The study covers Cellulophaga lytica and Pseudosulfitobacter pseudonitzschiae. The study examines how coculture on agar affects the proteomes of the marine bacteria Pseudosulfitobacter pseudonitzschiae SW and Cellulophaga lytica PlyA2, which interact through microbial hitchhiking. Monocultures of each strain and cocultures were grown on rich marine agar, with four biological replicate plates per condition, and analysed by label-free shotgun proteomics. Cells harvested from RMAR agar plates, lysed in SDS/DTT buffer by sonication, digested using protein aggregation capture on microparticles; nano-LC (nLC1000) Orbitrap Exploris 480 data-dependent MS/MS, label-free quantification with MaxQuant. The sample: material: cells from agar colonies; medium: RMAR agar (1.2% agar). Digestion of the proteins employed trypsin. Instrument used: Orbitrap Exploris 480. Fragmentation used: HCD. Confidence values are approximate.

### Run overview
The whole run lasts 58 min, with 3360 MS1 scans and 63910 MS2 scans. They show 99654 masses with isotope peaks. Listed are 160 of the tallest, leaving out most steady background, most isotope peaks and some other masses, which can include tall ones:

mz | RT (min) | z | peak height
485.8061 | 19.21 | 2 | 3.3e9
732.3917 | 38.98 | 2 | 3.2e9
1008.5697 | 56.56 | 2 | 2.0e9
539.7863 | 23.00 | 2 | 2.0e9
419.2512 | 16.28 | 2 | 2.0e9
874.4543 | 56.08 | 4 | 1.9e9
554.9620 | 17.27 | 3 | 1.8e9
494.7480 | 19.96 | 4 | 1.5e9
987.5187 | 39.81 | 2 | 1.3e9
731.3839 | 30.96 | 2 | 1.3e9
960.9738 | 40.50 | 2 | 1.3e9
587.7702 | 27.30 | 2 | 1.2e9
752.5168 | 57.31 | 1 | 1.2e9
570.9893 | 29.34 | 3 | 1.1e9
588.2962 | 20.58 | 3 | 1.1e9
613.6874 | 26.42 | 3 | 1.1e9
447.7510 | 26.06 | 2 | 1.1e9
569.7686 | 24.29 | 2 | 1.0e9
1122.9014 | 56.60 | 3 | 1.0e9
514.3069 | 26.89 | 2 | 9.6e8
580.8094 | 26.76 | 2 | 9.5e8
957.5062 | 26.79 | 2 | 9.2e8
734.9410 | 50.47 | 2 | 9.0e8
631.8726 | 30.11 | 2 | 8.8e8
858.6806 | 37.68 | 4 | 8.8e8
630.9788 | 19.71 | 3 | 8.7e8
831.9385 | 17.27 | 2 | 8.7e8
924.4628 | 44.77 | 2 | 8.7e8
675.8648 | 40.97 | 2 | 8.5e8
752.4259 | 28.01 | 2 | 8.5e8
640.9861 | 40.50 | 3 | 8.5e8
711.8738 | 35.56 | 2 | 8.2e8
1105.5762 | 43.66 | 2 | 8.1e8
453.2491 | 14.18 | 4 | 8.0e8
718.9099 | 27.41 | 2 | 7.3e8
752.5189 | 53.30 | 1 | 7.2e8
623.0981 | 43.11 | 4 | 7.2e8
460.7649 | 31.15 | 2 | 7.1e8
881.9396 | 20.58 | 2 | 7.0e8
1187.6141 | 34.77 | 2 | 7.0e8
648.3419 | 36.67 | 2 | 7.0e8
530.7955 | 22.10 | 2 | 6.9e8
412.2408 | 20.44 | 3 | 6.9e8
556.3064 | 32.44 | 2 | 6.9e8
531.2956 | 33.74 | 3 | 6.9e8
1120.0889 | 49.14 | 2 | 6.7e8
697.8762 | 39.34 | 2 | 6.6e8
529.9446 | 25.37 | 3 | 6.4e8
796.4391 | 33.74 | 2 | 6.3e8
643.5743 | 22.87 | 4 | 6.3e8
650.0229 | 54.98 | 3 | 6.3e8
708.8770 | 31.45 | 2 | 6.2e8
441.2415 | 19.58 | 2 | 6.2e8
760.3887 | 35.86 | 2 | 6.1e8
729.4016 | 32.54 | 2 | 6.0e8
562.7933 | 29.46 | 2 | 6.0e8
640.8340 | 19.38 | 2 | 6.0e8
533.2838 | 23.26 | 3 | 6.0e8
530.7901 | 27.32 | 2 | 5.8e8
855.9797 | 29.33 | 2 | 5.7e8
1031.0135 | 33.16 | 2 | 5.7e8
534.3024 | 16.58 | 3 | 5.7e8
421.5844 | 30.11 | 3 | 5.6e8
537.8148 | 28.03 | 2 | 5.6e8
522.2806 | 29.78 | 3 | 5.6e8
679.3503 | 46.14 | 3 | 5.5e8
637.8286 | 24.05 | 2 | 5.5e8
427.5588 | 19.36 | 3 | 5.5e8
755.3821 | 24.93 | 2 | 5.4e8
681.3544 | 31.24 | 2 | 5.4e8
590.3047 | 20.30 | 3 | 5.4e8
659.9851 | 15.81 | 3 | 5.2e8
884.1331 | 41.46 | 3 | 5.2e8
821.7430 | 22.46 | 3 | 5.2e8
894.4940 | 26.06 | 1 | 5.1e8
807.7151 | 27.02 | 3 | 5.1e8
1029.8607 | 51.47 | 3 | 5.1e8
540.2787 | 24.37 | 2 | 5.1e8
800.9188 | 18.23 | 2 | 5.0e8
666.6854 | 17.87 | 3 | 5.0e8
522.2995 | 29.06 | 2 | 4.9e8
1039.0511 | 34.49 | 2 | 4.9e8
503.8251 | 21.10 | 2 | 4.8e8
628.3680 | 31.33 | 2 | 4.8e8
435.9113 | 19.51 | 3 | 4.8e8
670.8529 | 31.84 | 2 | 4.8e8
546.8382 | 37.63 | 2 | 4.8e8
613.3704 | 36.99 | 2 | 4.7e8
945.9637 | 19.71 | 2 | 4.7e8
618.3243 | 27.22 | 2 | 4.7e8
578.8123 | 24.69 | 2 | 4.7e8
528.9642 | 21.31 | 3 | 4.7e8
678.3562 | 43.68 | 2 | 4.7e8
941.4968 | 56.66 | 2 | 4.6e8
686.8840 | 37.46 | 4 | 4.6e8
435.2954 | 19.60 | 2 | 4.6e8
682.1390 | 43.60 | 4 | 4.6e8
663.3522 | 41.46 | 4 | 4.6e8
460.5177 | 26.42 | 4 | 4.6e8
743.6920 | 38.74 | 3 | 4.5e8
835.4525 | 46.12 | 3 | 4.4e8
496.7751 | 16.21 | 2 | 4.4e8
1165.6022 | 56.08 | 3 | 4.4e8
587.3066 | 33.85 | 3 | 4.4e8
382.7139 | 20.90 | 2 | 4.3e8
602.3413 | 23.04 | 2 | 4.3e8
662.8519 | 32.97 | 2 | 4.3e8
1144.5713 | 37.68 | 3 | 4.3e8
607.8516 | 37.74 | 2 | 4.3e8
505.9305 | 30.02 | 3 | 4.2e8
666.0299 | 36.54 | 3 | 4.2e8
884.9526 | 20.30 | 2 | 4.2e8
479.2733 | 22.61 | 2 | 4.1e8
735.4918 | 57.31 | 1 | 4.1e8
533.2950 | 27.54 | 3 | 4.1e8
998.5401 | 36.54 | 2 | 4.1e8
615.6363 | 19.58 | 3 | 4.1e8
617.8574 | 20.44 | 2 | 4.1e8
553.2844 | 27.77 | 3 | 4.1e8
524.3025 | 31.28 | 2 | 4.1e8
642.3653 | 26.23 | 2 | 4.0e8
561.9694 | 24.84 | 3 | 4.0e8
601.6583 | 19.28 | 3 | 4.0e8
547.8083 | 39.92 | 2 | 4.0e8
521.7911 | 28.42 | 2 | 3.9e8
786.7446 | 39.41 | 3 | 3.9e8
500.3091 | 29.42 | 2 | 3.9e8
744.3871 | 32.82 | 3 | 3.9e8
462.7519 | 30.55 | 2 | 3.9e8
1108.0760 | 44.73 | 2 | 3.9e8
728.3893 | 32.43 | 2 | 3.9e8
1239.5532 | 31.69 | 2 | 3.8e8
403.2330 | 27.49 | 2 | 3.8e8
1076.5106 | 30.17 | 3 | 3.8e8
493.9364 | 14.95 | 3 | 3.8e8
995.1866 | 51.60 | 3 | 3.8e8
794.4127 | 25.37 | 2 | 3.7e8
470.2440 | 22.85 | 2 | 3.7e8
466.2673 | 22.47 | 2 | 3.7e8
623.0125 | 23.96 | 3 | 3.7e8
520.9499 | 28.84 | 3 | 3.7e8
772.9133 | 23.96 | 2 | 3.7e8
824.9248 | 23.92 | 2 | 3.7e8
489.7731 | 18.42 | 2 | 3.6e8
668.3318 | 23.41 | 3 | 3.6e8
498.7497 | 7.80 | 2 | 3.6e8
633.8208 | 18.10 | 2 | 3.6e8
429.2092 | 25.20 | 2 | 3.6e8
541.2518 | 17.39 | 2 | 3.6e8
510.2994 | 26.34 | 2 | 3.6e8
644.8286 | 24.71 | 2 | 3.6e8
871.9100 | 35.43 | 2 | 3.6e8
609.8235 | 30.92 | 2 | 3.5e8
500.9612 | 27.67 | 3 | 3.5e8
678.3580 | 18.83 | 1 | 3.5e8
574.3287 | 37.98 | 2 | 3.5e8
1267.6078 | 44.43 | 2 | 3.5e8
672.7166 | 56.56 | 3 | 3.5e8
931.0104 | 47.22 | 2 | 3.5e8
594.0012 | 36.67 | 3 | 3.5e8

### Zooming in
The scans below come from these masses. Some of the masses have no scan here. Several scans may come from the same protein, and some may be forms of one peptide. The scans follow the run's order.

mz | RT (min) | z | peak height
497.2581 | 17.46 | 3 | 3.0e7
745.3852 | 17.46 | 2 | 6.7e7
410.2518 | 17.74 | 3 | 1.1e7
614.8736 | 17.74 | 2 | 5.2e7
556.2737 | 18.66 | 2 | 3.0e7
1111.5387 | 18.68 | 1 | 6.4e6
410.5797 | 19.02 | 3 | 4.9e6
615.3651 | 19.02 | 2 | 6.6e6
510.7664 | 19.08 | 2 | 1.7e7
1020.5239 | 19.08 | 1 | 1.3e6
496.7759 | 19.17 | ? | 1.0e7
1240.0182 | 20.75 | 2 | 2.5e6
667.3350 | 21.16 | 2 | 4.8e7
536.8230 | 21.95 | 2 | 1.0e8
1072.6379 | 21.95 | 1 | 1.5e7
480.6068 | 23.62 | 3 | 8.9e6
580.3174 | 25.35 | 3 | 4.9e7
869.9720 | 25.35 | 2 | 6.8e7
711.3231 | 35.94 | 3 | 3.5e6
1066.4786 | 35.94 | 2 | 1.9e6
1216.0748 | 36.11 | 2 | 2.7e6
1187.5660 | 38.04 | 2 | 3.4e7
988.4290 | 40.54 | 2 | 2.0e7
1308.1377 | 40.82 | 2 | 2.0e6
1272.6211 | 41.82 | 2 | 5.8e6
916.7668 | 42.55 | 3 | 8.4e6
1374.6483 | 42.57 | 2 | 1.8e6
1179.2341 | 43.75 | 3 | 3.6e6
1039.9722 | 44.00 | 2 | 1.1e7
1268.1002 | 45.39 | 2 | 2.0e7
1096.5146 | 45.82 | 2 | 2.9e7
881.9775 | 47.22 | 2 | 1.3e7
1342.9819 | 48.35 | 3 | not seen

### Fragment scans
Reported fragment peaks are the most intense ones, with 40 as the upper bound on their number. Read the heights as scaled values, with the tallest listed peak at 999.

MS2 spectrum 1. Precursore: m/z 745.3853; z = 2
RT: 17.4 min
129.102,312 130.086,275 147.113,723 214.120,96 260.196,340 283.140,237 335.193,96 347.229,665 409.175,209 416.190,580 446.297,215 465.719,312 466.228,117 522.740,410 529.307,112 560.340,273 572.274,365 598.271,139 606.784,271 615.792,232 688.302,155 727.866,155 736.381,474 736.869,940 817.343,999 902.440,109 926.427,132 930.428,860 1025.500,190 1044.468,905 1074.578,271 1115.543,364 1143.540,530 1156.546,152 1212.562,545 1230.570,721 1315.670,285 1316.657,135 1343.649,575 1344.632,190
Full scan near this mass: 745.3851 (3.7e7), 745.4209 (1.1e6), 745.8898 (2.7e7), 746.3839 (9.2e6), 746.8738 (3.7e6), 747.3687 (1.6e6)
Hits: {"RGSDTGNEINVSIK": "99%"}
Protein: TonB-dependent receptor plug (Celly_0667, F0RBA0)
Fragment assignments: 129.102: y1-H2O; 130.086: y1-NH3; 147.113: y1; 214.120: internal NV; 260.196: y2; 347.229: y3; 409.175: b8++; 416.190: b4; 446.297: y4; 465.719: b9++; 522.740: b10++; 560.340: y5; 572.274: b11++; 606.784: b12-H2O++; 615.792: b12++; 688.302: b7; 736.381: prec-H2O++; 736.869: prec-NH3++; 817.343: b8; 930.428: b9; 1044.468: b10; 1074.578: y10; 1115.543: a11; 1143.540: b11; 1212.562: b12-H2O; 1230.570: b12; 1343.649: b13
Probable second peptide in the scan: NNDRPISEVMTSK [z=2] - 335.193: y3; 926.427: b8; 1025.500: b9; 1156.546: b10

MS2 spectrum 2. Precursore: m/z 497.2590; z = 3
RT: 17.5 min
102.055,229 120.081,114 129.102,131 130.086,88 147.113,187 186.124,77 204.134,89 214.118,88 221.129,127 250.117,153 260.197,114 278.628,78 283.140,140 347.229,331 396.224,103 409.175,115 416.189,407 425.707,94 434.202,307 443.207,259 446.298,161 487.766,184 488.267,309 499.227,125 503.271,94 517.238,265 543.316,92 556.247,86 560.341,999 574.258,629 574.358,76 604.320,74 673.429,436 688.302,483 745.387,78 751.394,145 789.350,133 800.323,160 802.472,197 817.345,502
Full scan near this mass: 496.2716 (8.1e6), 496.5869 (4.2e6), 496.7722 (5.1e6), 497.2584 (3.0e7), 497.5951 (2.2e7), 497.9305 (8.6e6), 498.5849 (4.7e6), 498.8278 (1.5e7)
Same neutral mass as scan 1, in a different charge state and at about the same time. Recurring here: scan 1's b7, b8, b8++, y1, y2, y3, y4 and y5.
Hits: {"RGSDTGNEINVSIK": "99%"}
Protein: TonB-dependent receptor plug (Celly_0667, F0RBA0)
Fragment assignments: 102.055: imm. E; 129.102: y1-H2O; 130.086: y1-NH3; 147.113: y1; 186.124: internal NV-CO; 214.118: internal NV; 250.117: b5-H2O++; 260.197: y2; 278.628: b6-H2O++; 347.229: y3; 409.175: b8++; 416.189: b4; 446.298: y4; 499.227: b5-H2O; 517.238: b5; 543.316: y5-NH3; 556.247: b6-H2O; 560.341: y5; 574.258: b6; 673.429: y6; 688.302: b7; 745.387: prec++; 789.350: a8; 800.323: b8-NH3; 802.472: y7; 817.345: b8

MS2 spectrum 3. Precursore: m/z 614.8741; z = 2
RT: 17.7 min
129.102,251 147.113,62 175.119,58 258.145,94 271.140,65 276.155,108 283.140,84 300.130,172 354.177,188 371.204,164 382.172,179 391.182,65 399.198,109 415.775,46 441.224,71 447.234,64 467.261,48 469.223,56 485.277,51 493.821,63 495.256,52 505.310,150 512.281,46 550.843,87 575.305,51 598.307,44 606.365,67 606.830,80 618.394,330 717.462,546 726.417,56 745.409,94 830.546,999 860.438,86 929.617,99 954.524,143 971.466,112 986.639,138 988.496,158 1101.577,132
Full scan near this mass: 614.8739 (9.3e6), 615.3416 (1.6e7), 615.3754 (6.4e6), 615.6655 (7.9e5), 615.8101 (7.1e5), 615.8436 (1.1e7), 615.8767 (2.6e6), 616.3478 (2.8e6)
Hits: {"GANGVIVITTKR": "99%"}
Protein: TonB-dependent receptor plug (Celly_0667, F0RBA0)
Fragment assignments: 175.119: y1; 271.140: internal NGV; 300.130: b4; 371.204: a5; 382.172: b5-NH3; 399.198: b5; 415.775: y7++; 493.821: y9++; 495.256: b6-NH3; 505.310: y4; 512.281: b6; 550.843: y10++; 606.365: prec-NH3++; 618.394: y5; 717.462: y6; 830.546: y7; 929.617: y8; 986.639: y9
Probable second peptide in the scan: KIQDGLAIDEK [z=2] - 147.113: y1; 276.155: y2; 391.182: y3; 575.305: y5; 726.417: b7; 745.409: y7; 860.438: y8; 954.524: b9; 988.496: y9; 1101.577: y10

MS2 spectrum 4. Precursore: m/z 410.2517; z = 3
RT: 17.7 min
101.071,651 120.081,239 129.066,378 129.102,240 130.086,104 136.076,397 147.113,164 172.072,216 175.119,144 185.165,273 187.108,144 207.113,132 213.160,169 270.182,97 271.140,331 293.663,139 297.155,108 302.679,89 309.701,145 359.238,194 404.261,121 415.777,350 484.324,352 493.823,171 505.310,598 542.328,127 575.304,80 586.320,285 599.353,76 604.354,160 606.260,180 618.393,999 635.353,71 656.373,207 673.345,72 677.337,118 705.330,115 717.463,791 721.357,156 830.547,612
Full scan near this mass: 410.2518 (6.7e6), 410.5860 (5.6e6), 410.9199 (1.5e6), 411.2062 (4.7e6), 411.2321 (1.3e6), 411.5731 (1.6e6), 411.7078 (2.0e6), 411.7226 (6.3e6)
Same neutral mass as scan 3, at another charge and at about the same time. The peaks in common include scan 3's y1, y4, y5, y6, y7, y7++ and y9++.
Hits: {"GANGVIVITTKR": "99%"}
Protein: TonB-dependent receptor plug (Celly_0667, F0RBA0)
Fragment assignments: 101.071: a2; 129.066: b2; 172.072: internal NG; 175.119: y1; 185.165: internal VI-CO; 213.160: internal VI; 270.182: internal GVI; 271.140: internal NGV; 309.701: y5++; 359.238: y6++; 404.261: y3; 415.777: y7++; 493.823: y9++; 505.310: y4; 542.328: y10-NH3++; 618.393: y5; 717.463: y6; 830.547: y7

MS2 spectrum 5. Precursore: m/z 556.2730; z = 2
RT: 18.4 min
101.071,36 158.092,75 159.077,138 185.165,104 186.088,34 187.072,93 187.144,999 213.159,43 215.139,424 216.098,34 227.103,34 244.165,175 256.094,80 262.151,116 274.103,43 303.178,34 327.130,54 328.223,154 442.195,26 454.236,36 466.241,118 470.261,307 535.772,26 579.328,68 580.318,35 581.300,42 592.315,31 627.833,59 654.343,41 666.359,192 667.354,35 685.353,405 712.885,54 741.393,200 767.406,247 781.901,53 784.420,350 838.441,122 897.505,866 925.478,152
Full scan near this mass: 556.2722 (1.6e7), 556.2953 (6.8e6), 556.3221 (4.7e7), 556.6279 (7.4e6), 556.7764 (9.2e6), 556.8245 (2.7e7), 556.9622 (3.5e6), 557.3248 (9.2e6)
Hits: {"DASATSLYGAR": "99%"}
Protein: TonB-dependent receptor plug (Celly_0667, F0RBA0)
Fragment assignments: 158.092: y1-NH3; 159.077: a2; 187.072: b2; 256.094: b3-H2O; 274.103: b3; 303.178: y3; 327.130: b4-H2O; 454.236: y9-H2O++; 466.241: y4; 579.328: y5; 666.359: y6; 767.406: y7; 838.441: y8; 925.478: y9
Probable second peptide in the scan: TILVSQPEPK [z=2] - 215.139: b2; 244.165: y2; 328.223: b3; 470.261: y4; 685.353: y6; 784.420: y7; 897.505: y8

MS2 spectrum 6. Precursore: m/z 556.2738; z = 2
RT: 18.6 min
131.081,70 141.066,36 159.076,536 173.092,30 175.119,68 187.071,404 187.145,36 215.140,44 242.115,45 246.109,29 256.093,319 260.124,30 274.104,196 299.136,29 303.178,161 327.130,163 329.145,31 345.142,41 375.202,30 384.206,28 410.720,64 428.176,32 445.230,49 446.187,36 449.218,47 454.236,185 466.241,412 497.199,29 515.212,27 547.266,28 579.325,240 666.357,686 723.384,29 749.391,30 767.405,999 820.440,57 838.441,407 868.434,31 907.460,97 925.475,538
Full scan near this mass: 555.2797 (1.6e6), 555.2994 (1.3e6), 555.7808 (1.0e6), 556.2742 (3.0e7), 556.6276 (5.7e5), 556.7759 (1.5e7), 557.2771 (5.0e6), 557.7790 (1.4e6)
The same precursor as scan 5 and at about the same time. The peaks in common include that scan's b3, y3, y4, y5, y6, y7, y8 and y9.
Hits: {"DASATSLYGAR": "99%"}
Protein: TonB-dependent receptor plug (Celly_0667, F0RBA0)
Fragment assignments: 159.076: a2; 173.092: internal AT; 175.119: y1; 187.071: b2; 242.115: internal SAT-H2O; 246.109: a3; 256.093: b3-H2O; 260.124: internal SAT; 274.104: b3; 303.178: y3; 327.130: b4-H2O; 345.142: b4; 375.202: y7-H2O++; 384.206: y7++; 410.720: y8-H2O++; 428.176: b5-H2O; 446.187: b5; 449.218: y4-NH3; 454.236: y9-H2O++; 466.241: y4; 515.212: b6-H2O; 547.266: prec-H2O++; 579.325: y5; 666.357: y6; 749.391: y7-H2O; 767.405: y7; 838.441: y8; 907.460: y9-H2O; 925.475: y9

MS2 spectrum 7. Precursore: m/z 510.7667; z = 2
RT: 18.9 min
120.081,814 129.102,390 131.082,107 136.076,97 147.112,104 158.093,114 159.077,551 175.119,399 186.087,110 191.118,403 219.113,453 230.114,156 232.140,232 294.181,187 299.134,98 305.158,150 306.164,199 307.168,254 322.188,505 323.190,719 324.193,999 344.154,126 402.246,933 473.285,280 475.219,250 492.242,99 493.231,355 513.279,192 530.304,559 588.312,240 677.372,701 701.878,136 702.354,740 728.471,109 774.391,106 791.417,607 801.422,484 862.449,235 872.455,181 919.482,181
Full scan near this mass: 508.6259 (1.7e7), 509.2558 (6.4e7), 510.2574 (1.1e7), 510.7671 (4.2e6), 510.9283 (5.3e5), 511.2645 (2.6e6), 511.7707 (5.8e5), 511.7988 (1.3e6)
Hits: {"TGANFQGIGR": "99%"}
Protein: TonB-dependent receptor plug (Celly_0667, F0RBA0)
Fragment assignments: 120.081: imm. F; 131.082: a2; 158.093: y1-NH3; 159.077: b2; 175.119: y1; 186.087: internal AN; 230.114: b3; 232.140: y2; 344.154: b4; 402.246: y4; 513.279: y5-NH3; 530.304: y5; 677.372: y6; 774.391: y7-NH3; 791.417: y7; 862.449: y8; 919.482: y9

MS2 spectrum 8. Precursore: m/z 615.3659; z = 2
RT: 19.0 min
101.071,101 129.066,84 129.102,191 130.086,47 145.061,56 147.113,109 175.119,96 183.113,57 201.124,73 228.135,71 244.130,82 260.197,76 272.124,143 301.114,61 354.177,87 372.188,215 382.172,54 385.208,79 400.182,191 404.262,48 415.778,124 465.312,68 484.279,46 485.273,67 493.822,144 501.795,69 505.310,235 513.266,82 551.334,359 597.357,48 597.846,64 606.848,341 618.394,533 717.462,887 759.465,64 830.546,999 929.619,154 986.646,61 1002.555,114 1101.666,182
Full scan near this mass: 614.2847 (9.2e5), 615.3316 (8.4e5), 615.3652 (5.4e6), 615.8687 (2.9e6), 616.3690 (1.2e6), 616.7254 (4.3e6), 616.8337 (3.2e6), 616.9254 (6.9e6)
Compared with scan 3, the neutral mass is about 0.98 Da heavier. Shared peaks include that scan's y1, y4, y5, y6, y7, y7++, y8 and y9++. Moved by the same mass, divided by the ion's charge: scan 3's b4 to 301.114, b5 to 400.182, b6 to 513.266, y10++ to 551.334.
Hits: {"GAN(+0.98)GVIVITTKR": "99%"}
Protein: TonB-dependent receptor plug (Celly_0667, F0RBA0)
Fragment assignments: 101.071: a2; 129.066: b2; 175.119: y1; 272.124: internal N(+0.98)GV; 301.114: b4; 372.188: a5; 382.172: b5-H2O; 385.208: internal N(+0.98)GVI; 400.182: b5; 404.262: y3; 415.778: y7++; 465.312: y8++; 485.273: a6; 493.822: y9++; 505.310: y4; 513.266: b6; 551.334: y10++; 606.848: prec-NH3++; 618.394: y5; 717.462: y6; 830.546: y7; 929.619: y8; 1101.666: y10

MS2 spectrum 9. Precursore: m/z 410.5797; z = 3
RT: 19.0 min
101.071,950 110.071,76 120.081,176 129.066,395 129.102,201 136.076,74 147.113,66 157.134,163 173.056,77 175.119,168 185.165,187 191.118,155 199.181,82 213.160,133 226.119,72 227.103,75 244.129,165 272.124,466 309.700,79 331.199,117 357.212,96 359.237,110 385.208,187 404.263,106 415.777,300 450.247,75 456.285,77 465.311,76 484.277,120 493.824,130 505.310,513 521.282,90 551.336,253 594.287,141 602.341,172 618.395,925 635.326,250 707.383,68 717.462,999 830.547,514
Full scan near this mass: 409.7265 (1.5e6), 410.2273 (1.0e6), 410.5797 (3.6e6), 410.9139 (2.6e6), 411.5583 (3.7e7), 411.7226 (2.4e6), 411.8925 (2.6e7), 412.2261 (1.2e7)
Same neutral mass as scan 8, in a different charge state and at about the same time. Recurring here: that scan's y4, y5, y6, y7, y7++, y8++, y9++ and y10++.
Hits: {"GAN(+0.98)GVIVITTKR": "99%"}
Protein: TonB-dependent receptor plug (Celly_0667, F0RBA0)
Fragment assignments: 101.071: a2; 129.066: b2; 173.056: internal N(+0.98)G; 175.119: y1; 185.165: internal VI-CO; 213.160: internal VI; 272.124: internal N(+0.98)GV; 309.700: y5++; 331.199: internal TTK; 359.237: y6++; 385.208: internal N(+0.98)GVI; 404.263: y3; 415.777: y7++; 465.311: y8++; 493.824: y9++; 505.310: y4; 551.336: y10++; 618.395: y5; 717.462: y6; 830.547: y7

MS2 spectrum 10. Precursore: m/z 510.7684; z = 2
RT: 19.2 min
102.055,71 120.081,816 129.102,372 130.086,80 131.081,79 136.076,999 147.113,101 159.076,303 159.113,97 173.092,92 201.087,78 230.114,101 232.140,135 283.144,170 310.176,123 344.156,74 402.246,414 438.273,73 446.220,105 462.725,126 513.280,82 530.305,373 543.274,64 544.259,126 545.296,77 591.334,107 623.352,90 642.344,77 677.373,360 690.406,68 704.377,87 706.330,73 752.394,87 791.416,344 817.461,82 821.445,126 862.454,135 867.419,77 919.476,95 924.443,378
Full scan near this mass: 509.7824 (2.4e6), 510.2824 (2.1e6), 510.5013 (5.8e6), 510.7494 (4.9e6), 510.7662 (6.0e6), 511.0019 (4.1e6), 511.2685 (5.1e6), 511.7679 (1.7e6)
Same precursor as scan 7 and at about the same time. Recurring here: scan 7's b4, y2, y4, y5, y6, y7, y8 and y9.
Hits: {"TGANFQGIGR": "99%"}
Protein: TonB-dependent receptor plug (Celly_0667, F0RBA0)
Fragment assignments: 120.081: imm. F; 131.081: a2; 159.076: b2; 230.114: b3; 232.140: y2; 344.156: b4; 402.246: y4; 513.280: y5-NH3; 530.305: y5; 677.373: y6; 791.416: y7; 862.454: y8; 919.476: y9
Probable second peptide in the scan: VSTKEPYFYGDENAKYK [z=4] - 147.113: y1; 310.176: y2; 438.273: y3; 545.296: b5; 623.352: y5; 642.344: b6; 752.394: y6; 867.419: y7; 924.443: y8

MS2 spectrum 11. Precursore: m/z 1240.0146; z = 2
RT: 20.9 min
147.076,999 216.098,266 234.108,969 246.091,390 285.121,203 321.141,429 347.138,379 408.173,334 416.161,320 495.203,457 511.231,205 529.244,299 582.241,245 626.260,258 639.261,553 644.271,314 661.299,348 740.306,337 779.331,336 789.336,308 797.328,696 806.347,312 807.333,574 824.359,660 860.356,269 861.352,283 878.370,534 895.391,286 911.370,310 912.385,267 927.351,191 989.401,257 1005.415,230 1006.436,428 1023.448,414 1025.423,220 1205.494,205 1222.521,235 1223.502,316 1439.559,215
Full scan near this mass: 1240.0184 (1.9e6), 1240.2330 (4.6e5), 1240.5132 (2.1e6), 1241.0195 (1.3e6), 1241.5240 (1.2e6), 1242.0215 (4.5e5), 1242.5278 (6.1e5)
Hits: {"MNTSLNYAQSETNNNGTGSSSSSQ": "99%"}
Protein: TonB-dependent receptor plug (Celly_0667, F0RBA0)
Fragment assignments: 147.076: y1; 216.098: y2-H2O; 234.108: y2; 246.091: b2; 321.141: y3; 347.138: b3; 408.173: y4; 416.161: b4-H2O; 495.203: y5; 529.244: b5-H2O; 582.241: y6; 639.261: y7; 644.271: b6-NH3; 661.299: b6; 740.306: y8; 797.328: y9; 806.347: b7-H2O; 807.333: b7-NH3; 824.359: b7; 878.370: b8-NH3; 895.391: b8; 911.370: y10; 1006.436: b9-NH3; 1023.448: b9; 1025.423: y11; 1439.559: y15-NH3

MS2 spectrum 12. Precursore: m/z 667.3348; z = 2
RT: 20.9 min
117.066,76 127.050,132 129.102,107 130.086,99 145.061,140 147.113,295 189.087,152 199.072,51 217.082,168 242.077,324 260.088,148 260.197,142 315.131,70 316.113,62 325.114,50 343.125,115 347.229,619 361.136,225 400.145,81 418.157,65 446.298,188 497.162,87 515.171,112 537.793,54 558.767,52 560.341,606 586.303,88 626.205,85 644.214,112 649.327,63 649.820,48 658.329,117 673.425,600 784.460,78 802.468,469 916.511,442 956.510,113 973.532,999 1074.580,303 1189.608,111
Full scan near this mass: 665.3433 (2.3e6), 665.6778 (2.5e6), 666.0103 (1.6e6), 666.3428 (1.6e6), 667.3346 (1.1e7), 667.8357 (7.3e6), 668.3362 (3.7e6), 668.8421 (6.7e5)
Relative to scan 2, the neutral mass is about 156.10 Da lighter. Shared peaks include that scan's y1, y2, y3, y4, y5, y6 and y7. Moved by the same mass: scan 2's b4 to 260.088 (b3 here), b5 to 361.136 (b4 here), b6 to 418.157 (b5 here).
Hits: {"GSDTGNEINVSIK": "99%"}
Protein: TonB-dependent receptor plug (Celly_0667, F0RBA0)
Fragment assignments: 117.066: a2; 127.050: b2-H2O; 129.102: y1-H2O; 130.086: y1-NH3; 145.061: b2; 147.113: y1; 189.087: internal DT-CO; 199.072: internal DT-H2O; 217.082: internal DT; 242.077: b3-H2O; 260.088: b3; 260.197: y2; 343.125: b4-H2O; 347.229: y3; 361.136: b4; 400.145: b5-H2O; 418.157: b5; 446.298: y4; 515.171: b6-NH3; 537.793: y10++; 560.341: y5; 586.303: y11-H2O++; 644.214: b7-NH3; 658.329: prec-H2O++; 673.425: y6; 784.460: y7-H2O; 802.468: y7; 916.511: y8; 956.510: y9-NH3; 973.532: y9; 1074.580: y10; 1189.608: y11

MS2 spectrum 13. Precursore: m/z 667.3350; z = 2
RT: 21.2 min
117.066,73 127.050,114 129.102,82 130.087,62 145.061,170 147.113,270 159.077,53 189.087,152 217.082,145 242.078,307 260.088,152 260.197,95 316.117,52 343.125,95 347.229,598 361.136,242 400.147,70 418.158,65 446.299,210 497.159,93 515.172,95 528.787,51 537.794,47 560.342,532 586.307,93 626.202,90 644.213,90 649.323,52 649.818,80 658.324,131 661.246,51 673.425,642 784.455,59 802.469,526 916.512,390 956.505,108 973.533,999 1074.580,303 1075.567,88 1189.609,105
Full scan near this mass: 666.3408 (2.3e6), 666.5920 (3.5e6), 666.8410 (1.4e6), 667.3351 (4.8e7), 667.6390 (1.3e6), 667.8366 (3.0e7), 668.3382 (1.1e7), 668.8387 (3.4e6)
The same precursor as scan 12 and at about the same time. Shared peaks include that scan's y5, y6, y7, y8, y9, y10, y10++ and y11.
Hits: {"GSDTGNEINVSIK": "99%"}
Protein: TonB-dependent receptor plug (Celly_0667, F0RBA0)
Fragment assignments: 117.066: a2; 127.050: b2-H2O; 129.102: y1-H2O; 130.087: y1-NH3; 145.061: b2; 147.113: y1; 159.077: internal TG; 189.087: internal DT-CO; 217.082: internal DT; 242.078: b3-H2O; 260.088: b3; 260.197: y2; 343.125: b4-H2O; 347.229: y3; 361.136: b4; 400.147: b5-H2O; 418.158: b5; 446.299: y4; 515.172: b6-NH3; 528.787: y10-H2O++; 537.794: y10++; 560.342: y5; 586.307: y11-H2O++; 644.213: b7-NH3; 658.324: prec-H2O++; 661.246: b7; 673.425: y6; 784.455: y7-H2O; 802.469: y7; 916.512: y8; 956.505: y9-NH3; 973.533: y9; 1074.580: y10; 1189.609: y11

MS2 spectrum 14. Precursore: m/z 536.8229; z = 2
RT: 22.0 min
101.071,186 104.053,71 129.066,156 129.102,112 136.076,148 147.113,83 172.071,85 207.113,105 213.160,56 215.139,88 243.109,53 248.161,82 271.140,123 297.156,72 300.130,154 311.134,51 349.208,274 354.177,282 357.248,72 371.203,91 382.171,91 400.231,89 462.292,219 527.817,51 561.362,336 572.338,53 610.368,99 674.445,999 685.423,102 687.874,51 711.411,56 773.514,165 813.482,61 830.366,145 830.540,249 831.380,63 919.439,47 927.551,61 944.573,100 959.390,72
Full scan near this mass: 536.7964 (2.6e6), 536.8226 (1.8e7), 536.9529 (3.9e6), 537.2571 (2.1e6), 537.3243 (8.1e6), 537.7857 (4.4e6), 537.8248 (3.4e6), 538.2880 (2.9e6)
Against scan 4, this peptide measures about 156.10 Da lighter. Shared peaks include scan 4's b2. Shifted by that mass: that scan's y3 to 248.161 (y2 here), y4 to 349.208 (y3 here), y5 to 462.292 (y4 here), y6 to 561.362 (y5 here), y7 to 674.445 (y6 here).
Hits: {"GANGVIVITTK": "95%"}
Protein: TonB-dependent receptor plug (Celly_0667, F0RBA0)
Fragment assignments: 101.071: a2; 129.066: b2; 129.102: y1-H2O; 147.113: y1; 172.071: internal NG; 213.160: internal VI; 215.139: internal IT; 243.109: b3; 248.161: y2; 271.140: internal NGV; 300.130: b4; 349.208: y3; 382.171: b5-NH3; 462.292: y4; 527.817: prec-H2O++; 561.362: y5; 674.445: y6; 773.514: y7; 830.540: y8; 927.551: y9-NH3; 944.573: y9

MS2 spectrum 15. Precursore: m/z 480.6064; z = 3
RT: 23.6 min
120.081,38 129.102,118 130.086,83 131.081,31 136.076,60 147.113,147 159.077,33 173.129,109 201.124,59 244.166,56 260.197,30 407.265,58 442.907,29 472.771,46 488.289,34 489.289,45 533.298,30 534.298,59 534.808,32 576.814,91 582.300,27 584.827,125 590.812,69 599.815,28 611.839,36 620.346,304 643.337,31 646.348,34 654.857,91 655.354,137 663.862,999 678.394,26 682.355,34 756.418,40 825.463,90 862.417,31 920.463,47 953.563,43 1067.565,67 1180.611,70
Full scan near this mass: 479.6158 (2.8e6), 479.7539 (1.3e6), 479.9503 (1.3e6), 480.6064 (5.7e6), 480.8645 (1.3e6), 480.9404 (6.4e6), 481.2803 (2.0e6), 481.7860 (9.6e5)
Hits: {"ISATNKFRDFIK": "99%"}
Protein: TonB-dependent receptor plug (Celly_0667, F0RBA0)
Fragment assignments: 120.081: imm. F; 129.102: y1-H2O; 130.086: y1-NH3; 131.081: internal SA-CO; 147.113: y1; 159.077: internal SA; 173.129: a2; 201.124: b2; 244.166: a3; 260.197: y2; 407.265: y3; 442.907: y11+++; 582.300: b10-NH3++; 584.827: y9++; 590.812: b10++; 611.839: y10-NH3++; 620.346: y10++; 654.857: y11-H2O++; 655.354: y11-NH3++; 663.862: y11++; 678.394: y5; 825.463: y6; 953.563: y7; 1180.611: b10

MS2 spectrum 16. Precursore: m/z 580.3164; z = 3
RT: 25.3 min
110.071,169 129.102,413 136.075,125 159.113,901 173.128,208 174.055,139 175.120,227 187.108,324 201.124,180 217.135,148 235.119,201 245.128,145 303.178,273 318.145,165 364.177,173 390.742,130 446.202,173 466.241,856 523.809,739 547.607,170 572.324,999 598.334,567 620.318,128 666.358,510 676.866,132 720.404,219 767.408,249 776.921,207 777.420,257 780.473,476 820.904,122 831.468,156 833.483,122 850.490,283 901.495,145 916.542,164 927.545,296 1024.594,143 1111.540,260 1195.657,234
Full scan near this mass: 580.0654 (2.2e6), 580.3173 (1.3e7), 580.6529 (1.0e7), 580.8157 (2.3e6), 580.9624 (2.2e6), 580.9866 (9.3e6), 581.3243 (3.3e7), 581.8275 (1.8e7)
Relative to scan 6, the neutral mass is about 627.39 Da heavier. The peaks in common include that scan's y1, y3, y4, y6 and y7. Moved by the same mass: scan 6's b3 to 901.495 (b9 here).
Hits: {"SVTVLKDASATSLYGAR": "99%"}
Protein: TonB-dependent receptor plug (Celly_0667, F0RBA0)
Fragment assignments: 136.075: imm. Y; 159.113: a2; 175.120: y1; 187.108: b2; 303.178: y3; 466.241: y4; 620.318: y12++; 666.358: y6; 676.866: y13++; 767.408: y7; 776.921: y15++; 777.420: y15++ isotope; 901.495: b9; 1111.540: y11

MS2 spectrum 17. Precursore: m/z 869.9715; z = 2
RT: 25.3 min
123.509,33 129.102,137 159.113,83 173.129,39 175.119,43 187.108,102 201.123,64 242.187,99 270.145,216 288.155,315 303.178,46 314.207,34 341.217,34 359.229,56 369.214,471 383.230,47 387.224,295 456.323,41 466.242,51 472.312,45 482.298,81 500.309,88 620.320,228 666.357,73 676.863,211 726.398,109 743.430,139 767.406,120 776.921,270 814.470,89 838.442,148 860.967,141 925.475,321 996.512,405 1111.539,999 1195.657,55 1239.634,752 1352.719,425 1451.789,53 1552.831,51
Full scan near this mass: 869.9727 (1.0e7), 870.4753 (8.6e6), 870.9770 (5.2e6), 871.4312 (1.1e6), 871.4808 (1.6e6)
Same neutral mass as scan 16, in a different charge state and at about the same time. Shared peaks include scan 16's y3, y4, y6, y7, y11, y12++, y13++ and y15++.
Hits: {"SVTVLKDASATSLYGAR": "99%"}
Protein: TonB-dependent receptor plug (Celly_0667, F0RBA0)
Fragment assignments: 159.113: a2; 173.129: internal VT-CO; 175.119: y1; 187.108: b2; 201.123: internal VT; 242.187: internal LK; 270.145: b3-H2O; 288.155: b3; 303.178: y3; 314.207: internal TVL; 359.229: a4; 369.214: b4-H2O; 387.224: b4; 466.242: y4; 472.312: a5; 482.298: b5-H2O; 500.309: b5; 620.320: y12++; 666.357: y6; 676.863: y13++; 726.398: y14++; 743.430: b7; 767.406: y7; 776.921: y15++; 814.470: b8; 838.442: y8; 860.967: prec-H2O++; 925.475: y9; 996.512: y10; 1111.539: y11; 1239.634: y12; 1352.719: y13; 1451.789: y14; 1552.831: y15

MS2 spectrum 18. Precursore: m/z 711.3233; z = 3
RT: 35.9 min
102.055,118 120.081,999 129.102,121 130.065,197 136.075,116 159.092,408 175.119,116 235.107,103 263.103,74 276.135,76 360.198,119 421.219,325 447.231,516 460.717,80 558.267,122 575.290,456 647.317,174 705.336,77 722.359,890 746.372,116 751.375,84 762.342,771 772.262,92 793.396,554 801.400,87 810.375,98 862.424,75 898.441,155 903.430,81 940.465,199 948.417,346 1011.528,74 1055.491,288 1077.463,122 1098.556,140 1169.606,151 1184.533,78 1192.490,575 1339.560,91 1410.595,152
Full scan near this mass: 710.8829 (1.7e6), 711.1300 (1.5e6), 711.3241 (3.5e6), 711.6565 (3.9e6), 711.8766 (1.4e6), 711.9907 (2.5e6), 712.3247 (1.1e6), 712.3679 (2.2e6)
Hits: {"RYTPEDWEDFAFQSANR": "99%"}
Protein: TonB-dependent receptor plug (Celly_0667, F0RBA0)
Fragment assignments: 102.055: imm. E; 120.081: imm. F; 136.075: imm. Y; 159.092: imm. W; 175.119: y1; 235.107: internal DF-CO; 263.103: internal DF; 276.135: internal FQ; 360.198: y3; 421.219: b3; 447.231: y4; 558.267: y5-NH3; 575.290: y5; 647.317: b5; 705.336: y6-NH3; 722.359: y6; 762.342: b6; 793.396: y7; 940.465: y8; 948.417: b7; 1055.491: y9; 1077.463: b8; 1184.533: y10; 1192.490: b9; 1339.560: b10; 1410.595: b11
Probable second peptide in the scan: GPVASIFYQGLDR [z=2] - 751.375: y6; 898.441: y7; 1011.528: y8; 1098.556: y9

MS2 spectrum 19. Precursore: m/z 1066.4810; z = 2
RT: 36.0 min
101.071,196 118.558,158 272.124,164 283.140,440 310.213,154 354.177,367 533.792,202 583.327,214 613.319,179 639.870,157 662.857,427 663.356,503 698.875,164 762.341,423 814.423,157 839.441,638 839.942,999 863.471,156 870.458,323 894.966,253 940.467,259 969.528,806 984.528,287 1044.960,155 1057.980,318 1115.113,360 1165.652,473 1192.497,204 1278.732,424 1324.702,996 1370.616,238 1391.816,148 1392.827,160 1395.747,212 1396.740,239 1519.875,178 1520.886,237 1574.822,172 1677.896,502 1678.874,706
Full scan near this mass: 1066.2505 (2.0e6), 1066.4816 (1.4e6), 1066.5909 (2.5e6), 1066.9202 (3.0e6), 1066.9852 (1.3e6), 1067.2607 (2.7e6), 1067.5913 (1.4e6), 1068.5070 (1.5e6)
The same neutral mass as scan 18, at another charge and at about the same time. Shared peaks include that scan's b6, b9 and y8.
Hits: {"RYTPEDWEDFAFQSANR": "60%"}
Protein: TonB-dependent receptor plug (Celly_0667, F0RBA0), if the peptide is right
Fragment assignments: 101.071: imm. Q; 762.341: b6; 940.467: y8; 1057.980: prec-NH3++; 1192.497: b9; 1370.616: y11

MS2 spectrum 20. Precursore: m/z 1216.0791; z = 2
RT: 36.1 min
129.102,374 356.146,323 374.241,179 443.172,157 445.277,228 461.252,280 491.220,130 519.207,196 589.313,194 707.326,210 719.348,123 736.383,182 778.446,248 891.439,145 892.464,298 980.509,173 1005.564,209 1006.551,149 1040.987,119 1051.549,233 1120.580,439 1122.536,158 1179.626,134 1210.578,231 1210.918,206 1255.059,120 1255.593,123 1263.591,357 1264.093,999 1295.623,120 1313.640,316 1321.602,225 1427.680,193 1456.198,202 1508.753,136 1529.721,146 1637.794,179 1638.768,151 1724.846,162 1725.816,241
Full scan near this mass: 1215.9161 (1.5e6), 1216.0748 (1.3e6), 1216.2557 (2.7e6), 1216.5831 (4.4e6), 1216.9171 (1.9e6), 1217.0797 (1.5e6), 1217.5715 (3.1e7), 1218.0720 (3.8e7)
Hits: {"TGANFQGIGRYETIESPEEYIG": "60%"}
Protein: TonB-dependent receptor plug (Celly_0667, F0RBA0), if the peptide is right
Fragment assignments: 491.220: b5; 707.326: y6; 1508.753: b14; 1637.794: b15

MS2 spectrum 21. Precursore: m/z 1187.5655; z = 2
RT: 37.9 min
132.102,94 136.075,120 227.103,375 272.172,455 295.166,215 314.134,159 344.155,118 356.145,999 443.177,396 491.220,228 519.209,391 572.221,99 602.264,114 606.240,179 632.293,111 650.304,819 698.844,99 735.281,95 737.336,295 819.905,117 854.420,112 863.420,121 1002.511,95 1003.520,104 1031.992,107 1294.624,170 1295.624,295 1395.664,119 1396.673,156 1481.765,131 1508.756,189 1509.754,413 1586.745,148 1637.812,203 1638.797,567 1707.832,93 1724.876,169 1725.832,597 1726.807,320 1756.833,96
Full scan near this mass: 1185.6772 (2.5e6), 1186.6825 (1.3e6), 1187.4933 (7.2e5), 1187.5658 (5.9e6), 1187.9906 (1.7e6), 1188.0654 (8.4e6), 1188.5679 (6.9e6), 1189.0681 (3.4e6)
Hits: {"TGANFQGIGRYETIESPEEYI": "99%"}
Protein: TonB-dependent receptor plug (Celly_0667, F0RBA0)
Fragment assignments: 132.102: y1; 136.075: imm. Y; 295.166: y2; 314.134: internal ESP; 344.155: b4; 356.145: internal PEE; 443.177: internal ESPE; 491.220: b5; 519.209: internal PEEY; 602.264: b6-NH3; 632.293: y5-H2O; 650.304: y5; 737.336: y6; 1002.511: b10; 1003.520: b10 isotope; 1294.624: b12; 1395.664: b13; 1396.673: b13 isotope; 1508.756: b14

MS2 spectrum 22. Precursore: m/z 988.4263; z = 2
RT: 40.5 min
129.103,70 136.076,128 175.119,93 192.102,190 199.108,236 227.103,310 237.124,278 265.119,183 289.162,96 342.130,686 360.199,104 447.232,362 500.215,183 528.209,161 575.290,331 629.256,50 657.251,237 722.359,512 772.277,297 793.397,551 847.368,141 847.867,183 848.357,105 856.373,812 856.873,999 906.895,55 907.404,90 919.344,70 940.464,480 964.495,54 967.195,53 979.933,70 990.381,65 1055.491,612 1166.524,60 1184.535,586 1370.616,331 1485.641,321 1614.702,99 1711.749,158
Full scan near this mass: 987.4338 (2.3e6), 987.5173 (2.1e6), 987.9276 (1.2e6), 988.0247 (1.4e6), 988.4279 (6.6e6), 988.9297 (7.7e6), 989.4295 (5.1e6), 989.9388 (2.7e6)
Compared with scan 18, the neutral mass is about 156.11 Da lighter. Shared peaks include scan 18's y3, y4, y5, y6, y7, y8, y9 and y10.
Hits: {"YTPEDWEDFAFQSANR": "99%"}
Protein: TonB-dependent receptor plug (Celly_0667, F0RBA0)
Fragment assignments: 136.076: imm. Y; 175.119: y1; 199.108: internal TP; 227.103: internal PE; 237.124: a2; 265.119: b2; 289.162: y2; 342.130: internal PED; 360.199: y3; 447.232: y4; 528.209: internal PEDW; 575.290: y5; 657.251: internal PEDWE; 722.359: y6; 772.277: internal PEDWED; 793.397: y7; 847.368: y14-H2O++; 847.867: y14-NH3++; 856.373: y14++; 856.873: y14++ isotope; 906.895: y15++; 907.404: y15++ isotope; 940.464: y8; 1055.491: y9; 1166.524: y10-H2O; 1184.535: y10; 1370.616: y11; 1485.641: y12; 1711.749: y14

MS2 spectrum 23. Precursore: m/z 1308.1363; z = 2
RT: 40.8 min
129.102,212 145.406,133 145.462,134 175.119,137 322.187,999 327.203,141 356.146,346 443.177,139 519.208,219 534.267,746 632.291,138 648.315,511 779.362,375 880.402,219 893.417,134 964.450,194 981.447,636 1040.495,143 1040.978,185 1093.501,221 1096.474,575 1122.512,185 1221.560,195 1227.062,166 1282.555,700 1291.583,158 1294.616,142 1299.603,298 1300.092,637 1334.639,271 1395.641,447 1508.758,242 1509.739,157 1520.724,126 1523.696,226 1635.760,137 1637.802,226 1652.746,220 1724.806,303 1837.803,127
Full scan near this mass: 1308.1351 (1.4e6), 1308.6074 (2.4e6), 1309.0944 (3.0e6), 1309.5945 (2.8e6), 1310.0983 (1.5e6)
Against scan 21, the neutral mass is about 241.14 Da heavier. Shared peaks include scan 21's b12, b13 and b14.
Hits: {"TGANFQGIGRYETIESPEEYIGIA": "70%"}
Protein: TonB-dependent receptor plug (Celly_0667, F0RBA0), if the peptide is right
Fragment assignments: 1040.495: b19++; 1294.616: b12; 1299.603: prec-NH3++; 1395.641: b13; 1508.758: b14; 1637.802: b15; 1724.806: b16

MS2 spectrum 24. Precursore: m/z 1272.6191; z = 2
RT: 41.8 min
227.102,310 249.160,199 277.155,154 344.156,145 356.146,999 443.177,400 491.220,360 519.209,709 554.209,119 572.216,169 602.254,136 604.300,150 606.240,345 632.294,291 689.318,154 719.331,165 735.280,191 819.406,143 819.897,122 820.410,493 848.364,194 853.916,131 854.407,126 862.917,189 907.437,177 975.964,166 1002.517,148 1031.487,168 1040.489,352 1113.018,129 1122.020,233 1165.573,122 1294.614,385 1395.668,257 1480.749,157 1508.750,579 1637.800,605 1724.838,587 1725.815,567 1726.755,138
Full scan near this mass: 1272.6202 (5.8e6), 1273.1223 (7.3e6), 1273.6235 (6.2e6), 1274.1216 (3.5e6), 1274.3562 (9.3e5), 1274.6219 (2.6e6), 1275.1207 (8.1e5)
Relative to scan 21, this peptide measures about 170.11 Da heavier. Recurring here: that scan's b4, b5, b10, b12, b13 and b14. Shifted by that mass: that scan's y5 to 820.410 (y7 here), y6 to 907.437 (y8 here).
Hits: {"TGANFQGIGRYETIESPEEYIGI": "99%"}
Protein: TonB-dependent receptor plug (Celly_0667, F0RBA0)
Fragment assignments: 227.102: internal PE; 249.160: internal YI-CO; 277.155: internal YI; 344.156: b4; 356.146: internal PEE; 443.177: internal ESPE; 491.220: b5; 519.209: internal PEEY; 602.254: b6-NH3; 632.294: internal PEEYI; 689.318: b13-H2O++; 819.406: b15++; 820.410: y7; 853.916: b16-H2O++; 854.407: b16-NH3++; 862.917: b16++; 907.437: y8; 975.964: b18++; 1002.517: b10; 1031.487: b19-H2O++; 1040.489: b19++; 1113.018: b20-H2O++; 1122.020: b20++; 1165.573: b11; 1294.614: b12; 1395.668: b13; 1480.749: a14; 1508.750: b14; 1637.800: b15; 1724.838: b16

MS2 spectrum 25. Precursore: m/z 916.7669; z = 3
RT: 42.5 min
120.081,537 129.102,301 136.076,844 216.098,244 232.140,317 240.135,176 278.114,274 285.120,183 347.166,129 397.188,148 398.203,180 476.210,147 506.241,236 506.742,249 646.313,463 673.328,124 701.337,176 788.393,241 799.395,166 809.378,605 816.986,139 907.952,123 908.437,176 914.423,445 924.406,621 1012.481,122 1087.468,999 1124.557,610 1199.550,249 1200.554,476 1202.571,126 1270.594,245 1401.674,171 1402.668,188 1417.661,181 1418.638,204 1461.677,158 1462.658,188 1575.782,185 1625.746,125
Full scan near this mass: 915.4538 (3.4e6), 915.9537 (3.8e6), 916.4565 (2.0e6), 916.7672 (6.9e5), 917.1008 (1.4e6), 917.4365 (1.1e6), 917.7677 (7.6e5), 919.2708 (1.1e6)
Hits: {"DANGAKIEDPIYGGFLYDYGLEDGR": "99%"}
Protein: TonB-dependent receptor plug (Celly_0667, F0RBA0)
Fragment assignments: 120.081: imm. F; 136.076: imm. Y; 232.140: y2; 278.114: internal YGG; 347.166: y3; 476.210: y4; 506.241: b10++; 506.742: b10++ isotope; 646.313: y6; 701.337: b14++; 799.395: b8; 809.378: y7; 914.423: b9; 924.406: y8; 1087.468: y9; 1124.557: b11; 1200.554: y10; 1270.594: b12-NH3; 1401.674: b14; 1402.668: b14 isotope; 1461.677: y13

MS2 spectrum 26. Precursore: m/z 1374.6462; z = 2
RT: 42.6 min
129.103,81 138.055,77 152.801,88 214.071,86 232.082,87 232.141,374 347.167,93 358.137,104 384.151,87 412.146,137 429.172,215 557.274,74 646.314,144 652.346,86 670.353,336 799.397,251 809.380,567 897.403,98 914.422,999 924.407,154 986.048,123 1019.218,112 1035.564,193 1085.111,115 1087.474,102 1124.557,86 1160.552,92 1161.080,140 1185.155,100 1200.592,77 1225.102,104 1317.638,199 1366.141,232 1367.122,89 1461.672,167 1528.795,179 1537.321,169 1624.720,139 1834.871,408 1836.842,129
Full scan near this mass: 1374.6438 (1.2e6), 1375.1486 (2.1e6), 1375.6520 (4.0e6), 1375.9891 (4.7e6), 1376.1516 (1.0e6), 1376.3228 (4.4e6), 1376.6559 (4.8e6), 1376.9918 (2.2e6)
Same neutral mass as scan 25, at another charge and at about the same time. The peaks in common include scan 25's b11, y2, y3, y6, y7, y8, y9 and y13.
Hits: {"DANGAKIEDPIYGGFLYDYGLEDGR": "99%"}
Protein: TonB-dependent receptor plug (Celly_0667, F0RBA0)
Fragment assignments: 232.141: y2; 347.167: y3; 358.137: b4; 412.146: b5-NH3; 429.172: b5; 557.274: b6; 646.314: y6; 652.346: b7-H2O; 670.353: b7; 799.397: b8; 809.380: y7; 897.403: b9-NH3; 914.422: b9; 924.407: y8; 1087.474: y9; 1124.557: b11; 1160.552: y20++; 1366.141: prec-NH3++; 1461.672: y13; 1624.720: y14; 1834.871: y16

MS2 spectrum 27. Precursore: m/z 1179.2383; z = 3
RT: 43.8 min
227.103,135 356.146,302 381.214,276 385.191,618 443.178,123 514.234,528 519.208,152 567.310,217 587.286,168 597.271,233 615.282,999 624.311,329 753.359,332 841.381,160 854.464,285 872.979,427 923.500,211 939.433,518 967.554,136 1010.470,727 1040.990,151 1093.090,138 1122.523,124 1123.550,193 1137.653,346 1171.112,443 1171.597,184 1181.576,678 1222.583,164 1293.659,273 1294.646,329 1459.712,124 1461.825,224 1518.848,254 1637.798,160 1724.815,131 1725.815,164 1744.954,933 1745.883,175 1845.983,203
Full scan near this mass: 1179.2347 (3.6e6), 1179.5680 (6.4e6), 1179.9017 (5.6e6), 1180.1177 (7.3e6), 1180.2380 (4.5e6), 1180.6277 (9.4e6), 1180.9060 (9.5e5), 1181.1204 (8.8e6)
Hits: {"TGANFQGIGRYETIESPEEYIGIAWEGTYQR": "90%"}
Protein: TonB-dependent receptor plug (Celly_0667, F0RBA0)
Fragment assignments: 356.146: internal PEE; 443.178: internal ESPE; 519.208: internal PEEY; 624.311: y5; 753.359: y6; 939.433: y7; 1010.470: y8; 1123.550: y9; 1293.659: y11; 1637.798: b15; 1724.815: b16; 1725.815: b16 isotope

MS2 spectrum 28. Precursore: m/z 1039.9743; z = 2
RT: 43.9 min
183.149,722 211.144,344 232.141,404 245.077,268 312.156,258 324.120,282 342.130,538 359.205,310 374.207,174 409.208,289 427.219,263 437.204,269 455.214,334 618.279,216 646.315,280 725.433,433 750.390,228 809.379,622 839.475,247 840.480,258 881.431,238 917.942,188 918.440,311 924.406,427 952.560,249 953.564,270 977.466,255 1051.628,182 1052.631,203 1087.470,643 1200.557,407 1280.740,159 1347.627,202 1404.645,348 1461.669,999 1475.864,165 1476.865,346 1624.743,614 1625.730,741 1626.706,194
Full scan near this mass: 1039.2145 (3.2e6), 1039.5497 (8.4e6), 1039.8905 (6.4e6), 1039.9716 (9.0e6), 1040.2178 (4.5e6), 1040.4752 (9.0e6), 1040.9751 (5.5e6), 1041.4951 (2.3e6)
Against scan 26, this peptide measures about 669.34 Da lighter. Recurring here: that scan's y2, y6, y7, y8, y9, y13 and y14. Moved by the same mass: that scan's b9 to 245.077 (b2 here), b11 to 455.214 (b4 here).
Hits: {"EDPIYGGFLYDYGLEDGR": "99%"}
Protein: TonB-dependent receptor plug (Celly_0667, F0RBA0)
Fragment assignments: 183.149: internal PI-CO; 211.144: internal PI; 232.141: y2; 245.077: b2; 324.120: b3-H2O; 342.130: b3; 374.207: internal PIY; 427.219: a4; 437.204: b4-H2O; 455.214: b4; 618.279: b5; 646.315: y6; 809.379: y7; 917.942: y16++; 918.440: y16++ isotope; 924.406: y8; 1087.470: y9; 1200.557: y10; 1347.627: y11; 1404.645: y12; 1461.669: y13; 1624.743: y14

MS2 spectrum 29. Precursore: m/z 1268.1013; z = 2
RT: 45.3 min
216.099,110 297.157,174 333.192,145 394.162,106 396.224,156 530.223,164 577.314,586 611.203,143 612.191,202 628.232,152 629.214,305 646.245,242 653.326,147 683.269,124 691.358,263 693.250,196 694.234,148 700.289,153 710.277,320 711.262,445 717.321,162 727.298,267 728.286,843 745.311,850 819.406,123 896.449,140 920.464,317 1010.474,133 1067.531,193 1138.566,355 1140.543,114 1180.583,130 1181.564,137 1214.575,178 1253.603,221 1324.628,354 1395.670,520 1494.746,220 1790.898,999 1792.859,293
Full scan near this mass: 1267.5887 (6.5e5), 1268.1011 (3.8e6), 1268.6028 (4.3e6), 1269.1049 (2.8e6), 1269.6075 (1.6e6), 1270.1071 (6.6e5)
Hits: {"YETIESPEEYIGIAWEGTYQR with an M+1 precursor": "45%", "THWAEDRTSLANERTFAGWMR": "10%"}
The evidence is split between these peptides.
Protein: TonB-dependent receptor plug (Celly_0667, F0RBA0), if the peptide is right
Fragment assignments for the leading candidate: 394.162: b3; 1010.474: y8; 1180.583: y10

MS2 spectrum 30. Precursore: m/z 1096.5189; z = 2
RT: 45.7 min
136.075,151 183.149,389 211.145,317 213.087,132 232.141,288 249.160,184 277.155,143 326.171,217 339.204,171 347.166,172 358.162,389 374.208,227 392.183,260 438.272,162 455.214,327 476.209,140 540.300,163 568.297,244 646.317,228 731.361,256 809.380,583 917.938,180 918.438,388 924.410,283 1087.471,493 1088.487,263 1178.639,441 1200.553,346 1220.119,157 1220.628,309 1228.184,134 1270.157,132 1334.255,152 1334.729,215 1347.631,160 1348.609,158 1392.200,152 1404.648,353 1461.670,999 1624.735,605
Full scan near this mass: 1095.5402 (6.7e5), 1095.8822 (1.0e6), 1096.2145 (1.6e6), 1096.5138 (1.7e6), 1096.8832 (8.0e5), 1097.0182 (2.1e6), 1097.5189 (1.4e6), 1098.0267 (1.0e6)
Relative to scan 28, this peptide measures about 113.09 Da heavier. Shared peaks include that scan's y8, y9, y10, y11, y12, y13, y14 and y16++. Shifted by that mass: that scan's b2 to 358.162 (b3 here), b3 to 455.214 (b4 here), b4 to 568.297 (b5 here), b5 to 731.361 (b6 here).
Hits: {"IEDPIYGGFLYDYGLEDGR": "99%"}
Protein: TonB-dependent receptor plug (Celly_0667, F0RBA0)
Fragment assignments: 136.075: imm. Y; 183.149: internal PI-CO; 211.145: internal PI; 213.087: internal DP; 232.141: y2; 249.160: internal IY-CO; 277.155: internal IY; 326.171: internal DPI; 347.166: y3; 358.162: b3; 374.208: internal PIY; 392.183: internal LYD; 455.214: b4; 476.209: y4; 540.300: a5; 568.297: b5; 646.317: y6; 731.361: b6; 809.380: y7; 917.938: y16++; 918.438: y16++ isotope; 924.410: y8; 1087.471: y9; 1200.553: y10; 1347.631: y11; 1404.648: y12; 1461.670: y13; 1624.735: y14

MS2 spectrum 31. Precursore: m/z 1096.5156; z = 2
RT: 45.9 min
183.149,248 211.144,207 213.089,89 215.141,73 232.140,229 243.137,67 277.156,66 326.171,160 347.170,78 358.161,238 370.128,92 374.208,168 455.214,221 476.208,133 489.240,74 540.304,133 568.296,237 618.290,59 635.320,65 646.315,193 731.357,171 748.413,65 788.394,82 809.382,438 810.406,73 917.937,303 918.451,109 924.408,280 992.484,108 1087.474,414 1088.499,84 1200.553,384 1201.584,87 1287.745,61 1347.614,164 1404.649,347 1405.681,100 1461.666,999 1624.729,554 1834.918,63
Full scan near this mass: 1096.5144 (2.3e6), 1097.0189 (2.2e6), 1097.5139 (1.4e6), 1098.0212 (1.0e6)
Same precursor as scan 30 and at about the same time. Recurring here: scan 30's y8, y9, y10, y11, y12, y13, y14 and y16++.
Hits: {"IEDPIYGGFLYDYGLEDGR": "99%"}
Protein: TonB-dependent receptor plug (Celly_0667, F0RBA0)
Fragment assignments: 183.149: internal PI-CO; 211.144: internal PI; 213.089: internal DP; 215.141: a2; 232.140: y2; 243.137: b2; 277.156: internal IY; 326.171: internal DPI; 347.170: y3; 358.161: b3; 374.208: internal PIY; 455.214: b4; 476.208: y4; 540.304: a5; 568.296: b5; 635.320: internal PIYGGF; 646.315: y6; 731.357: b6; 788.394: b7; 809.382: y7; 917.937: y16++; 924.408: y8; 992.484: b9; 1087.474: y9; 1200.553: y10; 1347.614: y11; 1404.649: y12; 1461.666: y13; 1624.729: y14

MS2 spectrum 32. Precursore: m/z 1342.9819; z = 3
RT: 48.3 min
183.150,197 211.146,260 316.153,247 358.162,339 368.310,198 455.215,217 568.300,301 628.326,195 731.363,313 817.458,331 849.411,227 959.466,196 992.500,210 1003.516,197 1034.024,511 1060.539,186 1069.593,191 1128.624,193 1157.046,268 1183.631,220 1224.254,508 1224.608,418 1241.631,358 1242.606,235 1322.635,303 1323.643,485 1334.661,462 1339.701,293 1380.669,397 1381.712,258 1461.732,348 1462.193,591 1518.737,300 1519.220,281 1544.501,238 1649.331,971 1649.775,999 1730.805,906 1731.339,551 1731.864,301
Relative to scan 30, the neutral mass is about 1834.90 Da heavier. Shared peaks include scan 30's b3, b4, b5 and b6.
Hits: {"IEDPIYGGFLYDYGLEDGRGFGFATNGVADSQINISR": "60%"}
Protein: TonB-dependent receptor plug (Celly_0667, F0RBA0), if the peptide is right
Fragment assignments: 358.162: b3; 455.215: b4; 568.300: b5; 628.326: y12-H2O++; 731.363: b6; 817.458: y7; 1003.516: y9; 1034.024: y20++; 1322.635: y25++

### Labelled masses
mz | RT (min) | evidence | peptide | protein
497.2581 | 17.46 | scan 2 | RGSDTGNEINVSIK | TonB-dependent receptor plug (F0RBA0)
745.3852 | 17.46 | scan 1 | RGSDTGNEINVSIK | TonB-dependent receptor plug (F0RBA0)
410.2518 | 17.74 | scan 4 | GANGVIVITTKR | TonB-dependent receptor plug (F0RBA0)
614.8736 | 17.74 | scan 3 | GANGVIVITTKR | TonB-dependent receptor plug (F0RBA0)
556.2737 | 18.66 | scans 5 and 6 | DASATSLYGAR | TonB-dependent receptor plug (F0RBA0)
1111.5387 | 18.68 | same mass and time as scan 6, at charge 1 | DASATSLYGAR | TonB-dependent receptor plug (F0RBA0)
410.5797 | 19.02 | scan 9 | GAN(+0.98)GVIVITTKR | TonB-dependent receptor plug (F0RBA0)
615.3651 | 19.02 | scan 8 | GAN(+0.98)GVIVITTKR | TonB-dependent receptor plug (F0RBA0)
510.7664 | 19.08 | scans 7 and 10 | TGANFQGIGR | TonB-dependent receptor plug (F0RBA0)
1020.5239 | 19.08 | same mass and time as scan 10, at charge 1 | TGANFQGIGR | TonB-dependent receptor plug (F0RBA0)
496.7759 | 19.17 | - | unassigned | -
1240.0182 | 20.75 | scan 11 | MNTSLNYAQSETNNNGTGSSSSSQ | TonB-dependent receptor plug (F0RBA0)
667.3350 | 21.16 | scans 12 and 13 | GSDTGNEINVSIK | TonB-dependent receptor plug (F0RBA0)
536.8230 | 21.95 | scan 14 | GANGVIVITTK | TonB-dependent receptor plug (F0RBA0)
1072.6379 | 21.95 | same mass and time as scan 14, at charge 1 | GANGVIVITTK | TonB-dependent receptor plug (F0RBA0)
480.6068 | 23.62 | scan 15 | ISATNKFRDFIK | TonB-dependent receptor plug (F0RBA0)
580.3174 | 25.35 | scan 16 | SVTVLKDASATSLYGAR | TonB-dependent receptor plug (F0RBA0)
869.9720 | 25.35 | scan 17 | SVTVLKDASATSLYGAR | TonB-dependent receptor plug (F0RBA0)
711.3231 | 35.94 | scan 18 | RYTPEDWEDFAFQSANR | TonB-dependent receptor plug (F0RBA0)
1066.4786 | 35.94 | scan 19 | RYTPEDWEDFAFQSANR (uncertain) | TonB-dependent receptor plug (F0RBA0), if the peptide is right
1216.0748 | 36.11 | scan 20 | TGANFQGIGRYETIESPEEYIG (uncertain) | TonB-dependent receptor plug (F0RBA0), if the peptide is right
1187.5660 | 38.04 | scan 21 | TGANFQGIGRYETIESPEEYI | TonB-dependent receptor plug (F0RBA0)
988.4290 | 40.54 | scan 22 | YTPEDWEDFAFQSANR | TonB-dependent receptor plug (F0RBA0)
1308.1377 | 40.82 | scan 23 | TGANFQGIGRYETIESPEEYIGIA (uncertain) | TonB-dependent receptor plug (F0RBA0), if the peptide is right
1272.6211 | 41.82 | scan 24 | TGANFQGIGRYETIESPEEYIGI | TonB-dependent receptor plug (F0RBA0)
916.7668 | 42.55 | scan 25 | DANGAKIEDPIYGGFLYDYGLEDGR | TonB-dependent receptor plug (F0RBA0)
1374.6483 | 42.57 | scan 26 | DANGAKIEDPIYGGFLYDYGLEDGR | TonB-dependent receptor plug (F0RBA0)
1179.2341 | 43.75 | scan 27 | TGANFQGIGRYETIESPEEYIGIAWEGTYQR | TonB-dependent receptor plug (F0RBA0)
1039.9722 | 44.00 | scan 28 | EDPIYGGFLYDYGLEDGR | TonB-dependent receptor plug (F0RBA0)
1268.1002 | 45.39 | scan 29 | YETIESPEEYIGIAWEGTYQR with an M+1 precursor (only a guess) | TonB-dependent receptor plug (F0RBA0), if the peptide is right
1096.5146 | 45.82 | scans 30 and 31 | IEDPIYGGFLYDYGLEDGR | TonB-dependent receptor plug (F0RBA0)
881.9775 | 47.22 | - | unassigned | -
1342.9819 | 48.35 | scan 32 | IEDPIYGGFLYDYGLEDGRGFGFATNGVADSQINISR (uncertain) | TonB-dependent receptor plug (F0RBA0), if the peptide is right

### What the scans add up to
- Scans 1, 2, 3, 4, 5, 6, 7, 8, 9, 10, 11, 12, 13, 14, 15, 16, 17, 18, 21, 22, 24, 25, 26, 27, 28, 30 and 31: 17 peptides of TonB-dependent receptor plug (Celly_0667, F0RBA0). These scans cover residues 201-273, 339-355, 396-431 and 448-472 of its 1087 residues. Scans 19, 20, 23, 29 and 32 may belong here too.